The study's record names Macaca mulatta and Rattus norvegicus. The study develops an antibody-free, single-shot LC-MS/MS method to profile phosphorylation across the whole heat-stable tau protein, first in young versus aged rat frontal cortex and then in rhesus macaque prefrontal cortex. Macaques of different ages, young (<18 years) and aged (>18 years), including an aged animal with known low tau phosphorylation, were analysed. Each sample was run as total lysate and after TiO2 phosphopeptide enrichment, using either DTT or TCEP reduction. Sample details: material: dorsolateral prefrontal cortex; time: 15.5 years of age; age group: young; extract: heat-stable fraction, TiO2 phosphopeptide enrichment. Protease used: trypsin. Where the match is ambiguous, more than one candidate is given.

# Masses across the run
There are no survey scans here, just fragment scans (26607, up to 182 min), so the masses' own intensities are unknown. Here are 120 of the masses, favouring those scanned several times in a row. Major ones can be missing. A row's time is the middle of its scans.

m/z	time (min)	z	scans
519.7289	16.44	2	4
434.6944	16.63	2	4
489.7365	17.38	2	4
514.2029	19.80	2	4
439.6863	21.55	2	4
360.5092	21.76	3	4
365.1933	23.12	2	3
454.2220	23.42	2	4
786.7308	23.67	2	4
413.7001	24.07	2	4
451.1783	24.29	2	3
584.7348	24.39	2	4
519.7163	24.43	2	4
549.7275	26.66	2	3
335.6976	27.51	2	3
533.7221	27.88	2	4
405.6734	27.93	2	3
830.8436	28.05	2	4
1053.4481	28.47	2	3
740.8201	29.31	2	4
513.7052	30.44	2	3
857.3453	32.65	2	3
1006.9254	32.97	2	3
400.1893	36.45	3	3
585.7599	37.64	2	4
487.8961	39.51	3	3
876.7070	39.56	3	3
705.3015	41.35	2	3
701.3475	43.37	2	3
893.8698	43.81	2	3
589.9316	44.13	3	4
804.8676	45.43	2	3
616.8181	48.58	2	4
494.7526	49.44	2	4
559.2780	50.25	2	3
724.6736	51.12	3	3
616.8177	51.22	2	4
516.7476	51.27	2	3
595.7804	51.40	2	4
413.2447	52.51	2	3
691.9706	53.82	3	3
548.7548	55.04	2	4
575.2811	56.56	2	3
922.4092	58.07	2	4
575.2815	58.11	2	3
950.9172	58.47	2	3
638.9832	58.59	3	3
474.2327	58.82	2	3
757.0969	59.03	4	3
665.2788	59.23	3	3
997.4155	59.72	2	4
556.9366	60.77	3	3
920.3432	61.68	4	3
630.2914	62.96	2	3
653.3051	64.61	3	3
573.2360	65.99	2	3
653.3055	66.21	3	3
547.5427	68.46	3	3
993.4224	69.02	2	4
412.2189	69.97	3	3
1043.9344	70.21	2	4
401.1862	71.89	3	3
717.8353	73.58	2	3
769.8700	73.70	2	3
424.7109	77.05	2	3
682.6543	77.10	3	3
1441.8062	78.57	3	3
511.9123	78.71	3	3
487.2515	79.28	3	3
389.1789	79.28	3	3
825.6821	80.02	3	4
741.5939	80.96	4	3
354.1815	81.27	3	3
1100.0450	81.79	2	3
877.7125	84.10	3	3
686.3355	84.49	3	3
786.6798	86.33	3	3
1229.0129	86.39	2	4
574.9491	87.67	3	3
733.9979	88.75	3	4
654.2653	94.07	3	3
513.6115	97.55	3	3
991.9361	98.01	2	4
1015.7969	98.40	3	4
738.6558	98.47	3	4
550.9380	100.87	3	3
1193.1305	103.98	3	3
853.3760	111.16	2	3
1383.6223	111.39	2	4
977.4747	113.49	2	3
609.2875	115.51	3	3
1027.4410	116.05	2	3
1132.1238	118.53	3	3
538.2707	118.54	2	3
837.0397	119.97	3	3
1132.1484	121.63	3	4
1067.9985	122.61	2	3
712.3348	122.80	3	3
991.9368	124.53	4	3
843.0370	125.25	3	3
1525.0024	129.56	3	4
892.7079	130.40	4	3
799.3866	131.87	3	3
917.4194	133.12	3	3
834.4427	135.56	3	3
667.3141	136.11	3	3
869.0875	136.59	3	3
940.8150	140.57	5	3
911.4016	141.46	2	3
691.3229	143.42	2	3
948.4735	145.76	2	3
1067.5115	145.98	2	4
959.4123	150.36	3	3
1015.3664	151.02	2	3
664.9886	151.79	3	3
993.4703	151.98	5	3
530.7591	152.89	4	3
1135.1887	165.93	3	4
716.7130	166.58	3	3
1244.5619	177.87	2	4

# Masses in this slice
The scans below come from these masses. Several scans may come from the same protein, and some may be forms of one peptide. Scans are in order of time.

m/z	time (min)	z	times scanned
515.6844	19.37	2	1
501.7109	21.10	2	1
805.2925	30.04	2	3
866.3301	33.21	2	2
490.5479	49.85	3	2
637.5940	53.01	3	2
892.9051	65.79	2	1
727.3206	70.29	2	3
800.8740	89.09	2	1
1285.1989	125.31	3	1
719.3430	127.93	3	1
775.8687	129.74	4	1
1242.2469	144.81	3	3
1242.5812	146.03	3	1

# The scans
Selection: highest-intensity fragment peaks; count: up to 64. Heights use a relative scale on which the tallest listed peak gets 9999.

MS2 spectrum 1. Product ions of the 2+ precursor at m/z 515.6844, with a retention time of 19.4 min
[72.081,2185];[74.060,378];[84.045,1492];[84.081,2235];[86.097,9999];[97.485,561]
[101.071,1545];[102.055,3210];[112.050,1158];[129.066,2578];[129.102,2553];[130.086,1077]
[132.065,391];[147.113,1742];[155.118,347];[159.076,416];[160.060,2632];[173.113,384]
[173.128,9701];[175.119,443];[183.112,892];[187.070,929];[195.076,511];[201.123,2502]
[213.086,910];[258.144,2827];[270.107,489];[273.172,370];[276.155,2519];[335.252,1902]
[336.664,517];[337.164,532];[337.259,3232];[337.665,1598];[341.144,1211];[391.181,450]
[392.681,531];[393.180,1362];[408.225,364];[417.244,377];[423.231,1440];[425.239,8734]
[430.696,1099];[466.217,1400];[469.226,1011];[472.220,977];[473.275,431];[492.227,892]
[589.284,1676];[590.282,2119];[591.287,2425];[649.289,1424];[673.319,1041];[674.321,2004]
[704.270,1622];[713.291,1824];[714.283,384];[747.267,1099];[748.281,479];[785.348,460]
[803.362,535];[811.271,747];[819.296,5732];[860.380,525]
Explained peaks: 147.113 [y1], 276.155 [y2], 391.181 [y3], 129.102 [y1-18], 130.086 [y1-17], 258.144 [y2-18], 704.270 [y6-98], 819.296 [y7-98], 201.123 [a2], 84.045 [imm E-18], 84.081 [imm K-17], 86.097 [imm L/I], 102.055 [imm E]
Candidates, best first:
1) LDS[Phospho]DEDEK (confidence 99%)
Source protein: Protein IWS1 homolog (IWS1, G7NB48)

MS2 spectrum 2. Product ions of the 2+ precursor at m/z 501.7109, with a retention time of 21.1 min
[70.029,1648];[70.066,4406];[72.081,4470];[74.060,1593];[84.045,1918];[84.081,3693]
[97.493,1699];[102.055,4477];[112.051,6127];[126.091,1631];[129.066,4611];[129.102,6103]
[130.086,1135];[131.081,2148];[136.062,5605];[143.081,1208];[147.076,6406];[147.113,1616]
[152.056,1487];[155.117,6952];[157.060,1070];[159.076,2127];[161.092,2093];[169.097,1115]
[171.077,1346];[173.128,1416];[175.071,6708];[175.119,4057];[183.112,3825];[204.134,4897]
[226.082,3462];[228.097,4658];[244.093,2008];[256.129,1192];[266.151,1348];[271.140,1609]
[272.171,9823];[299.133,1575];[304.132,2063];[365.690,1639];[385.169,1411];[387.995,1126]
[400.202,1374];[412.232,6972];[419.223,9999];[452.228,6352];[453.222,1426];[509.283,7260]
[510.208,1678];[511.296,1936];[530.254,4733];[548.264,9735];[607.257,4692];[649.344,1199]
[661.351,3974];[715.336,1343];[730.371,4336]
Explained peaks: 147.113 [y1], 204.134 [y2], 419.223 [y4], 548.264 [y5], 661.351 [y6], 175.071 [b2], 129.102 [y1-18], 130.086 [y1-17], 530.254 [y5-18], 730.371 [y7-98], 365.690 [y7-98(2+)], 157.060 [b2-18], 244.093 [b3-98], 147.076 [a2], 84.045 [imm E-18], 84.081 [imm K-17], 102.055 [imm E]
Candidates, best first:
1) SSS[Phospho]LESQGK (confidence 95%)
Source protein: FERM domain containing 4A (FRMD4A, A0A1D5Q0R4)

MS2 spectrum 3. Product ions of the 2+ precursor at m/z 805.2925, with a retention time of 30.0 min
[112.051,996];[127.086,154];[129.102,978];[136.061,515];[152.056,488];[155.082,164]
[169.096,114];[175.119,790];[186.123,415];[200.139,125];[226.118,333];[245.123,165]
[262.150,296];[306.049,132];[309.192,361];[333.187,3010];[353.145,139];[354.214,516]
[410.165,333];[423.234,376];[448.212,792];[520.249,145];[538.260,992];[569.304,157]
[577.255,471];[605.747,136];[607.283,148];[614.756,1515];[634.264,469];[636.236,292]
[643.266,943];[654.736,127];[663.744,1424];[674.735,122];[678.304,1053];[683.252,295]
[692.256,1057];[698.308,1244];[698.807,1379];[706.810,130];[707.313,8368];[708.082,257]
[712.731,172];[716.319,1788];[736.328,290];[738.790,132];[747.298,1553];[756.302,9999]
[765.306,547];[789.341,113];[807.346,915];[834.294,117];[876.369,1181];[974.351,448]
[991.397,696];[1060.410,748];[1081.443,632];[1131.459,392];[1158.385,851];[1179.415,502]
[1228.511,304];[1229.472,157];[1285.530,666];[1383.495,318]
Explained peaks: 175.119 [y1], 262.150 [y2], 333.187 [y3], 448.212 [y4], 577.255 [y5], 678.304 [y6], 807.346 [y7], 974.351 [y8], 712.731 [y12(2+)], 186.123 [b2], 354.214 [b4], 636.236 [b6], 245.123 [y2-17], 789.341 [y7-18], 876.369 [y8-98], 991.397 [y9-98], 1158.385 [y10-98], 663.744 [y12-98(2+)], 1383.495 [y13-98], 692.256 [y13-98(2+)], 169.096 [b2-17], 423.234 [b5-98], 538.260 [b6-98], 834.294 [b8-98], 1179.415 [b11-98], 756.302 [precursor-98(2+)], 127.086 [GP-28 internal], 155.082 [GP internal], 226.118 [GPA internal]
Candidates, best first:
1) KGPAS[Phospho]DS[Phospho]ETEDASR (confidence 99%)
Source protein: Protein IWS1 homolog (IWS1, G7NB48)

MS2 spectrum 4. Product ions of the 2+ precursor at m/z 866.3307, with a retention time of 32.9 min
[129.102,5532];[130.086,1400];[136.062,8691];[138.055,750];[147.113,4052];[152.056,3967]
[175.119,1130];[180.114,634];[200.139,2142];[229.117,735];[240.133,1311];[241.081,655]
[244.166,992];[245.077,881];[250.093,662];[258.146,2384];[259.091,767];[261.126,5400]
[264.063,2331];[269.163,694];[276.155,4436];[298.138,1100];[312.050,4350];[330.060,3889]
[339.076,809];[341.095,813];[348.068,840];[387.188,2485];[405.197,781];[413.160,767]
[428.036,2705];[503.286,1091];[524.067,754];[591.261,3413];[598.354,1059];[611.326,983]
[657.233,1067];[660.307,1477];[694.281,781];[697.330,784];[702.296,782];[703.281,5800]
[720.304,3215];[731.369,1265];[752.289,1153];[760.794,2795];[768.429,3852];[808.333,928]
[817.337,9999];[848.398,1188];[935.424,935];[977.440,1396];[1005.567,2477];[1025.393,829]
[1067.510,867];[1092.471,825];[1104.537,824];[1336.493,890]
Compared with scan 1, the neutral mass is about 701.29 Da heavier. Shared peaks include that scan's y1 and y2. Shifted by that mass: that scan's y3 to 1092.471 (y9 here).
Explained peaks: 147.113 [y1], 276.155 [y2], 405.197 [y3], 591.261 [y5], 720.304 [y6], 848.398 [y7], 977.440 [y8], 1092.471 [y9], 229.117 [b2], 129.102 [y1-18], 130.086 [y1-17], 258.146 [y2-18], 387.188 [y3-18], 702.296 [y6-18], 703.281 [y6-17], 760.794 [y13-98(2+)], 298.138 [b3-98], 657.233 [b6-98], 817.337 [precursor-98(2+)], 241.081 [EE-18 internal], 245.077 [DE internal], 259.091 [EE internal]
Candidates, best first:
1) LDS[Phospho]DEDEKEGEEEK (confidence 99%)
Source protein: Protein IWS1 homolog (IWS1, G7NB48)

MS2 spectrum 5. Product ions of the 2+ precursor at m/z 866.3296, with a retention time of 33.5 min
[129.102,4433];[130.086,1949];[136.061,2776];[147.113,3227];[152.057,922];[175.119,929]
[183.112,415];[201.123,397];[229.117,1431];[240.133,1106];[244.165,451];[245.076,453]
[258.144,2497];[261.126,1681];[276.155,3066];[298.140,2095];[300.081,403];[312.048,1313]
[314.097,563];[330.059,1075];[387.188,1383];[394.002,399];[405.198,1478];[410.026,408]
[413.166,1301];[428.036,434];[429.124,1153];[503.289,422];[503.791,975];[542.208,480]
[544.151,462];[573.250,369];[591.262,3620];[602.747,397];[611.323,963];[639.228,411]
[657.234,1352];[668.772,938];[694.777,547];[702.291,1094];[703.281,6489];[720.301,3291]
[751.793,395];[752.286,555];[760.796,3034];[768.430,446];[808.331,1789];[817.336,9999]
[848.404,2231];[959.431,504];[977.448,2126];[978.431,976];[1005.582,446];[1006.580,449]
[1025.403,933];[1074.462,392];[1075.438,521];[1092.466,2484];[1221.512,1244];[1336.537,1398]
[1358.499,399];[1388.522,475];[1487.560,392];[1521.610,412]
The same precursor as scan 4. The peaks in common include that scan's y1, y2, y3, y5, y6, y7, y8 and y9.
Explained peaks: 147.113 [y1], 276.155 [y2], 405.198 [y3], 591.262 [y5], 720.301 [y6], 848.404 [y7], 977.448 [y8], 1092.466 [y9], 1221.512 [y10], 1336.537 [y11], 668.772 [y11(2+)], 229.117 [b2], 129.102 [y1-18], 130.086 [y1-17], 258.144 [y2-18], 387.188 [y3-18], 573.250 [y5-18], 702.291 [y6-18], 703.281 [y6-17], 959.431 [y8-18], 1074.462 [y9-18], 1075.438 [y9-17], 602.747 [y10-17(2+)], 760.796 [y13-98(2+)], 298.140 [b3-98], 413.166 [b4-98], 542.208 [b5-98], 657.234 [b6-98], 1487.560 [b13-98], 201.123 [a2], 817.336 [precursor-98(2+)], 245.076 [DE internal]
Candidates, best first:
1) LDS[Phospho]DEDEKEGEEEK (confidence 99%)
Source protein: Protein IWS1 homolog (IWS1, G7NB48)

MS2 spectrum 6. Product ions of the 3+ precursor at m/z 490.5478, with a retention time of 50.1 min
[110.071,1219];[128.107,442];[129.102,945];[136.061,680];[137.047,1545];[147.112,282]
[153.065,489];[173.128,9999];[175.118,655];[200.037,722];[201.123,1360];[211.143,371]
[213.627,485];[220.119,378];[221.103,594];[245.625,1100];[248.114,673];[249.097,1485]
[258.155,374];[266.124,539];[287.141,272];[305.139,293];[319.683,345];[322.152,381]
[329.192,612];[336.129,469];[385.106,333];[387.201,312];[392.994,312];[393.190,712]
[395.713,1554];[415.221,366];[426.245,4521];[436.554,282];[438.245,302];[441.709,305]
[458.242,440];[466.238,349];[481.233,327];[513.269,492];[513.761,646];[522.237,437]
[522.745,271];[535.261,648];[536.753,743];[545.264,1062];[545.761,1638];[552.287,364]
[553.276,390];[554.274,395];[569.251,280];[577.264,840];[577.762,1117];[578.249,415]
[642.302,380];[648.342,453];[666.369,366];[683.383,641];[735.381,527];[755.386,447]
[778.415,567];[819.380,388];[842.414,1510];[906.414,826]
Explained peaks: 175.118 [y1], 322.152 [y2], 393.190 [y3], 245.625 [y4(2+)], 201.123 [b2], 466.238 [b4], 553.276 [b5], 258.155 [y2-64], 153.065 [y2-17(2+)], 329.192 [y3-64], 426.245 [y4-64], 213.627 [y4-64(2+)], 819.380 [y7-98], 906.414 [y8-98], 522.237 [y9-98(2+)], 535.261 [b5-18], 648.342 [b6-18], 735.381 [b7-98], 441.709 [b8-98(2+)], 173.128 [a2], 438.245 [a4], 110.071 [imm H]
Candidates, best first:
1) SIQHSIS[Phospho]M[Oxidation]PAM[Oxidation]R (confidence 85%)
2) SIQHS[Phospho]ISM[Oxidation]PAM[Oxidation]R (confidence 10%)
Localization is not certain.
Source protein: Tumor protein D52 (TPD52, A0A5F7ZU92)

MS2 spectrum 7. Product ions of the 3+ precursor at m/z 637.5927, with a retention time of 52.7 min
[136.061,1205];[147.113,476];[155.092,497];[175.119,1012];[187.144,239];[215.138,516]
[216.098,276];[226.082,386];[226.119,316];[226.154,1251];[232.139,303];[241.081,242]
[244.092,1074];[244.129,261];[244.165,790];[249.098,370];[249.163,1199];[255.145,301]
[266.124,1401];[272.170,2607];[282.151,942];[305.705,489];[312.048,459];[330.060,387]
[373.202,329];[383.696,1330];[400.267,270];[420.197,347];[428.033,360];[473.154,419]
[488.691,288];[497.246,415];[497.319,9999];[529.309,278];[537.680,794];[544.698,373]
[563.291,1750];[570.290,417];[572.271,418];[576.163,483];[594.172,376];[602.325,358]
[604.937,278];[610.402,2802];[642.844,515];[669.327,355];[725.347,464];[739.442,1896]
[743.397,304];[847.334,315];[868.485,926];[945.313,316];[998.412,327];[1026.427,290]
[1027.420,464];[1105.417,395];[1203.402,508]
Explained peaks: 175.119 [y1], 272.170 [y2], 400.267 [y3], 497.319 [y4], 249.163 [y4(2+)], 610.402 [y5], 305.705 [y5(2+)], 739.442 [y6], 868.485 [y7], 266.124 [b2], 255.145 [y2-17], 249.098 [b2-17], 420.197 [b4-98], 945.313 [b8-98], 473.154 [b8-98(2+)], 537.680 [b9-98(2+)], 1203.402 [b10-98], 604.937 [precursor-98(3+)], 216.098 [EN-28 internal], 226.082 [EN-18 internal], 226.154 [PK internal], 244.092 [EN internal]
Candidates, best first:
1) HQAT[Phospho]DS[Phospho]ENEELPKPR (confidence 99%)
Source protein: Protein IWS1 homolog (IWS1, G7NB48)

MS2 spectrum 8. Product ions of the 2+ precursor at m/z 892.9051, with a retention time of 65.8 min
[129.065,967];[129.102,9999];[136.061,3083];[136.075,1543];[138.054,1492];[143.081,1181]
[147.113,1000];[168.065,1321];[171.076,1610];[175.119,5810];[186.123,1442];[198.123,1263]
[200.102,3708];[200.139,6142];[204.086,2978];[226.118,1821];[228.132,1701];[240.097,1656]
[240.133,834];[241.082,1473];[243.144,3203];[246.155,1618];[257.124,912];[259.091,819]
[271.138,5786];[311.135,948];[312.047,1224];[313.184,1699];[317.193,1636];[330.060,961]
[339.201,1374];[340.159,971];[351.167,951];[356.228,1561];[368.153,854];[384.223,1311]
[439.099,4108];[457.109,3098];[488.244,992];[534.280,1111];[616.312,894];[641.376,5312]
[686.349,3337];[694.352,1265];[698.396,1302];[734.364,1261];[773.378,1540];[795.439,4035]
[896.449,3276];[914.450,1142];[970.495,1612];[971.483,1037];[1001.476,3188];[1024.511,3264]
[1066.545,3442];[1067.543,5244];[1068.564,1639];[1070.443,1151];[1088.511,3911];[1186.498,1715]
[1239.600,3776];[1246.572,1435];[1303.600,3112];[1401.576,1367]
Explained peaks: 175.119 [y1], 246.155 [y2], 317.193 [y3], 641.376 [y6], 1186.498 [y11], 1401.576 [y14], 143.081 [b2], 200.102 [b3], 271.138 [b4], 384.223 [b5], 686.349 [b9], 773.378 [b10], 914.450 [y9-98], 1001.476 [y10-98], 1088.511 [y11-98], 1246.572 [y13-98], 1303.600 [y14-98], 243.144 [a4], 356.228 [a5], 313.184 [AGAL internal]
Candidates, best first:
1) AAGALGSASSGS[Phospho]M[Oxidation]PNLAAR (confidence 85%)
2) AAGALGSASS[Phospho]GSM[Oxidation]PNLAAR (confidence 15%)
Localization is not certain.
Source protein: FERM domain containing 4A (FRMD4A, A0A1D5Q0R4)

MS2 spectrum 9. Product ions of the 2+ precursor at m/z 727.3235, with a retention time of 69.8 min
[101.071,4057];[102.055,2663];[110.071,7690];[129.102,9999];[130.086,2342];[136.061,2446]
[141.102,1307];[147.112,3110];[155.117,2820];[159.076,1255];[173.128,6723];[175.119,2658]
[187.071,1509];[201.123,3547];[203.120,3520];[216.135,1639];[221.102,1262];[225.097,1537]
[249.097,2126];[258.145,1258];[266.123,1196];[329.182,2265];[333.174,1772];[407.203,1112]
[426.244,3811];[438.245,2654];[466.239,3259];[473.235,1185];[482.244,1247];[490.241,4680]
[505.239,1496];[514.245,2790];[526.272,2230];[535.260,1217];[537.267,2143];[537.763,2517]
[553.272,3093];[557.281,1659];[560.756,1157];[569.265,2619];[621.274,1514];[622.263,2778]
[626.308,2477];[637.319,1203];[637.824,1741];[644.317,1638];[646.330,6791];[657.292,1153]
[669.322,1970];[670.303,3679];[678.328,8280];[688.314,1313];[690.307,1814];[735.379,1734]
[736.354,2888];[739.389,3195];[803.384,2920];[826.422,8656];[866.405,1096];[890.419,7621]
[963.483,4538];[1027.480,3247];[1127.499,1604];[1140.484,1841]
Against scan 6, the neutral mass is about 15.99 Da lighter. Recurring here: that scan's b2, b4, b5 and y1.
Explained peaks: 175.119 [y1], 490.241 [y4], 201.123 [b2], 329.182 [b3], 466.239 [b4], 553.272 [b5], 426.244 [y4-64], 557.281 [y5-64], 690.307 [y6-98], 803.384 [y7-98], 890.419 [y8-98], 1027.480 [y9-98], 514.245 [y9-98(2+)], 535.260 [b5-18], 735.379 [b7-98], 482.244 [b9-98(2+)], 173.128 [a2], 438.245 [a4], 678.328 [precursor-98(2+)], 101.071 [imm Q], 110.071 [imm H]
Candidates, best first:
1) SIQHSIS[Phospho]MPAM[Oxidation]R (confidence 98%)
Source protein: Tumor protein D52 (TPD52, A0A5F7ZU92)

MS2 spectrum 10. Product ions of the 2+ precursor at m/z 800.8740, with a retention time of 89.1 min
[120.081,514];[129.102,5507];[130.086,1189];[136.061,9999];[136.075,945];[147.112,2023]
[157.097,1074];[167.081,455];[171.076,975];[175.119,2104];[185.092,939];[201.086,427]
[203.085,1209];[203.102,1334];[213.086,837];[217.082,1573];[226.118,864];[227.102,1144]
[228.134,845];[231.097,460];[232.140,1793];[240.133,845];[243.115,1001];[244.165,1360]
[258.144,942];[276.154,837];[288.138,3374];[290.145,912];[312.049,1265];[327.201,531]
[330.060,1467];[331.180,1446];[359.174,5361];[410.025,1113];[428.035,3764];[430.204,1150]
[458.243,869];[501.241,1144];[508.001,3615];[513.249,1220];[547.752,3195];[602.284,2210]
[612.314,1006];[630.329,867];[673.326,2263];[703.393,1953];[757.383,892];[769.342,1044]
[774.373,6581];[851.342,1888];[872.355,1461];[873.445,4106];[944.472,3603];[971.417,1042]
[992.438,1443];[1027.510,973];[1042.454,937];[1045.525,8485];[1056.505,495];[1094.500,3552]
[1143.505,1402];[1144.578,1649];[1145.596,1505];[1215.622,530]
Explained peaks: 175.119 [y1], 290.145 [y2], 872.355 [y8], 971.417 [y9], 1042.454 [y10], 1143.505 [y11], 157.097 [b2], 288.138 [b3], 359.174 [b4], 458.243 [b5], 630.329 [b7], 430.204 [y4-98], 501.241 [y5-98], 602.284 [y6-98], 673.326 [y7-98], 774.373 [y8-98], 873.445 [y9-98], 944.472 [y10-98], 1045.525 [y11-98], 1215.622 [y13-98], 612.314 [b7-18], 129.102 [a2], 331.180 [a4], 203.085 [MA internal]
Candidates, best first:
1) GVMAVTAVTATAAS[Phospho]DR (confidence 98%)
Source protein: Hepatoma-derived growth factor-related protein 2 (HDGFRP2, I0FH21)

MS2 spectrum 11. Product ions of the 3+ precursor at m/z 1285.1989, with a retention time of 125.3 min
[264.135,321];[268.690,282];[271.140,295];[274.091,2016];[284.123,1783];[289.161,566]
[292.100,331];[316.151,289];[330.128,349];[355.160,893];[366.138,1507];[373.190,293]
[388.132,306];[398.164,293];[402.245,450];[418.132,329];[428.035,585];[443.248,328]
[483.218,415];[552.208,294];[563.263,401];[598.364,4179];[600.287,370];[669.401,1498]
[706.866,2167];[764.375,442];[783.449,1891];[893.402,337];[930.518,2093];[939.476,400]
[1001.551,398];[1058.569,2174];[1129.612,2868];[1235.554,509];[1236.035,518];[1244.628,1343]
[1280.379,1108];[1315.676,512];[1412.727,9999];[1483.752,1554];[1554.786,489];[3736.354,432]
Explained peaks: 289.161 [y2], 402.245 [y3], 598.364 [y5], 669.401 [y6], 783.449 [y7], 930.518 [y8], 1001.551 [y9], 1058.569 [y10], 1129.612 [y11], 1244.628 [y12], 1315.676 [y13], 1412.727 [y14], 706.866 [y14(2+)], 1483.752 [y15], 1554.786 [y16], 271.140 [b3], 600.287 [b6-18], 284.123 [PAD internal], 330.128 [AEE internal], 355.160 [APAD internal], 388.132 [EEE internal], 483.218 [PADAGA internal]
Candidates, best first:
1) GVNFAEEPMHS[Phospho]DSEDGEEEEAAPADAGAFNAPVINR with an M+1 precursor (confidence 50%)
2) GVNFAEEPMHSDS[Phospho]EDGEEEEAAPADAGAFNAPVINR with an M+1 precursor (confidence 40%)
Localization is not certain.
Source protein: Protein kinase cAMP-dependent type II regulatory subunit beta (PRKAR2B, F6Q503)

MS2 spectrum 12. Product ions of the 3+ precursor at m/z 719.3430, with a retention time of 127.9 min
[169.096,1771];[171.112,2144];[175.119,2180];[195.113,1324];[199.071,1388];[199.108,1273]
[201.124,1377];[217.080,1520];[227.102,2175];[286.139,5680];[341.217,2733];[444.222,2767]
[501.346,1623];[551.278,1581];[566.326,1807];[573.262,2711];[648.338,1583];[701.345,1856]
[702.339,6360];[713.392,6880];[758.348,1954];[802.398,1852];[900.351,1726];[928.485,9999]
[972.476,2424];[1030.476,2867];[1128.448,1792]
Explained peaks: no assignments
Candidates, best first: no reliable match

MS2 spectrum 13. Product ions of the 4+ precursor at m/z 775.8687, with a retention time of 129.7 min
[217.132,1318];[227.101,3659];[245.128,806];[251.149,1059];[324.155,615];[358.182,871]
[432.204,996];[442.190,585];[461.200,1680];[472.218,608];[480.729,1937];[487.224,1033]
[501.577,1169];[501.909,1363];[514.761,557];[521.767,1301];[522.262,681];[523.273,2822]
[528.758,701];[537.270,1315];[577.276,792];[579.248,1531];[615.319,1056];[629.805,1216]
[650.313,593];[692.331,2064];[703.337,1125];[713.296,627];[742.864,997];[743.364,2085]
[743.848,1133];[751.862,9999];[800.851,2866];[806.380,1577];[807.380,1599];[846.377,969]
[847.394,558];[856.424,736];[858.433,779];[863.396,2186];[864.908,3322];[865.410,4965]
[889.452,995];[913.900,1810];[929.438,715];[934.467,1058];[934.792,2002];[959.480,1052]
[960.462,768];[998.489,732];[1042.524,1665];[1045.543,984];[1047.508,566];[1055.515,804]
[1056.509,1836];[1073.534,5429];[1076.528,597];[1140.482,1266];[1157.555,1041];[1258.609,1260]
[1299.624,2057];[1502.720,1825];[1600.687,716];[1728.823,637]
Explained peaks: 245.128 [y3(2+)], 998.489 [y7], 1258.609 [b11], 629.805 [b11(2+)], 743.848 [b13(2+)], 1728.823 [b15], 864.908 [b15(2+)], 865.410 [b15(2+) iso1]
Candidates, best first:
1) LC[Carbamidomethyl]EEEAVIADKNNIENLM[Oxidation]S[Phospho]TLKQWR (confidence 35%)
2) LC[Carbamidomethyl]EEEAVIADKNNIENLM[Oxidation]ST[Phospho]LKQWR (confidence 20%)
3) anything else (confidence 45%)
Localization is not certain.
Source protein: Dystonin (Dst, A0A8I5ZQD4, Rattus norvegicus), if the peptide is right

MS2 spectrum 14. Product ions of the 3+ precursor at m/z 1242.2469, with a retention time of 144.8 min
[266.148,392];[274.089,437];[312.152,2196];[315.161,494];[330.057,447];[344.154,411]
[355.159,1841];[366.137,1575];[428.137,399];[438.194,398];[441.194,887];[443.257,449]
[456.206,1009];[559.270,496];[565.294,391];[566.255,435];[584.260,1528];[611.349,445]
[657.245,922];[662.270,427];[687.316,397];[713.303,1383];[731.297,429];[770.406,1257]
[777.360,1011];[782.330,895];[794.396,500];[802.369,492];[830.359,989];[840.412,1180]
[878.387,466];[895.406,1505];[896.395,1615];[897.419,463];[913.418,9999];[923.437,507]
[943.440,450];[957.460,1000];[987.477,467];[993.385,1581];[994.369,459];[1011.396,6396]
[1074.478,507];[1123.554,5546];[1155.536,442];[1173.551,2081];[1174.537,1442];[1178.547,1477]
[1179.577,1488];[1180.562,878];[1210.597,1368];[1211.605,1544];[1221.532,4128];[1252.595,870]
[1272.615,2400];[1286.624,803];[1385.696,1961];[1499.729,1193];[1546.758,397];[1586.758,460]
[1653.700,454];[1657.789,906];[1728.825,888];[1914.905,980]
Explained peaks: 428.137 [y3], 657.245 [y5], 1011.396 [y8], 1221.532 [y10], 1653.700 [y14], 315.161 [b4], 443.257 [b5], 611.349 [b7], 840.412 [b10], 987.477 [b11], 1173.551 [b13], 1272.615 [b14], 1385.696 [b15], 1499.729 [b16], 1586.758 [b17], 1657.789 [b18], 1728.825 [b19], 957.460 [b21(2+)], 1252.595 [b27(2+)], 559.270 [y5-98], 687.316 [y6-98], 913.418 [y8-98], 993.385 [y8-18], 994.369 [y8-17], 1123.554 [y10-98], 1155.536 [b13-18], 1179.577 [b26-17(2+)], 344.154 [NSAA internal], 355.159 [PEQ internal], 456.206 [PEQT internal], 565.294 [PLPEQ internal], 584.260 [PEQTQ internal], 713.303 [PEQTQE internal]
Candidates, best first:
1) VGGTKPAGGDFGEVLNSAANASATTTEPLPEQTQES[Phospho]L (confidence 90%)
2) VGGTKPAGGDFGEVLNSAANASATTTEPLPEQT[Phospho]QESL (confidence 5%)
Localization is not certain.
Source protein: Tumor protein D52 (TPD52, A0A5F7ZU92)

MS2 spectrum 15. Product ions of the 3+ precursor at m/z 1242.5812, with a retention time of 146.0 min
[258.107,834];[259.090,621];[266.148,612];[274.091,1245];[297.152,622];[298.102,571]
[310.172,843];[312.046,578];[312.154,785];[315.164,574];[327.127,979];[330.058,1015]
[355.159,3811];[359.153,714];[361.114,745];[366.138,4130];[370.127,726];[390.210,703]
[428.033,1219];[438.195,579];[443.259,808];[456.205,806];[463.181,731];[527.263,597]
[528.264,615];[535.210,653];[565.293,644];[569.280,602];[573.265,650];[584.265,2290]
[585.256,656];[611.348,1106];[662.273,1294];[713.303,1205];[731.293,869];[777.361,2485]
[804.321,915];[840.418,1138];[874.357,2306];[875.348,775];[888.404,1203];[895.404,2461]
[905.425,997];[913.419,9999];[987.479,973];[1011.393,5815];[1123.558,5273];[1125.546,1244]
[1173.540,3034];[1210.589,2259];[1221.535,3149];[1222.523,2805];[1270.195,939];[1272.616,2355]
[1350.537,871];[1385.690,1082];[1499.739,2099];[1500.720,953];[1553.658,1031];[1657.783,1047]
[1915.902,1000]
Explained peaks: 1011.393 [y8], 1221.535 [y10], 315.164 [b4], 443.259 [b5], 611.348 [b7], 840.418 [b10], 987.479 [b11], 1173.540 [b13], 1272.616 [b14], 1385.690 [b15], 1499.739 [b16], 1657.783 [b18], 913.419 [y8-98], 1123.558 [y10-98], 297.152 [b4-18], 258.107 [EQ internal], 355.159 [PEQ internal], 359.153 [EQT internal], 456.205 [PEQT internal], 565.293 [PLPEQ internal], 584.265 [PEQTQ internal], 713.303 [PEQTQE internal]
Candidates, best first:
1) VGGTKPAGGDFGEVLNSAANASATTTEPLPEQTQES[Phospho]L with an M+1 precursor (confidence 60%)
2) VGGTKPAGGDFGEVLNSAANASATTTEPLPEQT[Phospho]QESL with an M+1 precursor (confidence 25%)
3) anything else (confidence 15%)
Localization is not certain.
Source protein: Tumor protein D52 (TPD52, A0A5F7ZU92)

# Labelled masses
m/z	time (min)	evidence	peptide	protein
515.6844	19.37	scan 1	LDS[Phospho]DEDEK	IWS1
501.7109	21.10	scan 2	SSS[Phospho]LESQGK	FRMD4A
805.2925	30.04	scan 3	KGPAS[Phospho]DS[Phospho]ETEDASR	IWS1
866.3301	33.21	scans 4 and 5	LDS[Phospho]DEDEKEGEEEK	IWS1
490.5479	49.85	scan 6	SIQHSIS[Phospho]M[Oxidation]PAM[Oxidation]R (site uncertain)	TPD52
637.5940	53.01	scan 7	HQAT[Phospho]DS[Phospho]ENEELPKPR	IWS1
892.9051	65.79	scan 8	AAGALGSASSGS[Phospho]M[Oxidation]PNLAAR (site uncertain)	FRMD4A
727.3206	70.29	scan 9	SIQHSIS[Phospho]MPAM[Oxidation]R	TPD52
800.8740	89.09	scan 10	GVMAVTAVTATAAS[Phospho]DR	HDGFRP2
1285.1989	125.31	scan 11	GVNFAEEPMHS[Phospho]DSEDGEEEEAAPADAGAFNAPVINR with an M+1 precursor (site uncertain)	PRKAR2B
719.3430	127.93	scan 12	not assigned	-
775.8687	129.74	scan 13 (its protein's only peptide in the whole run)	LC[Carbamidomethyl]EEEAVIADKNNIENLM[Oxidation]S[Phospho]TLKQWR (only a guess)	Dst, if the peptide is right (rests on one peptide)
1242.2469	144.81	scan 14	VGGTKPAGGDFGEVLNSAANASATTTEPLPEQTQES[Phospho]L (site uncertain)	TPD52
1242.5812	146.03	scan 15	VGGTKPAGGDFGEVLNSAANASATTTEPLPEQTQES[Phospho]L with an M+1 precursor (site uncertain)	TPD52

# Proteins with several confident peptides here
- Scans 1, 3, 4, 5 and 7: 4 peptides of Protein IWS1 homolog (IWS1, G7NB48). These scans cover residues 258-272, 309-322 and 375-388 of its 819 residues.
- Scans 2 and 8: 2 peptides of FERM domain containing 4A (FRMD4A, A0A1D5Q0R4). These scans cover residues 725-733 and 805-823 of its 1067 residues.
- Scans 6, 9, 14 and 15: 2 peptides of Tumor protein D52 (TPD52, A0A5F7ZU92). These scans cover residues 294-305 and 324-360 of its 360 residues.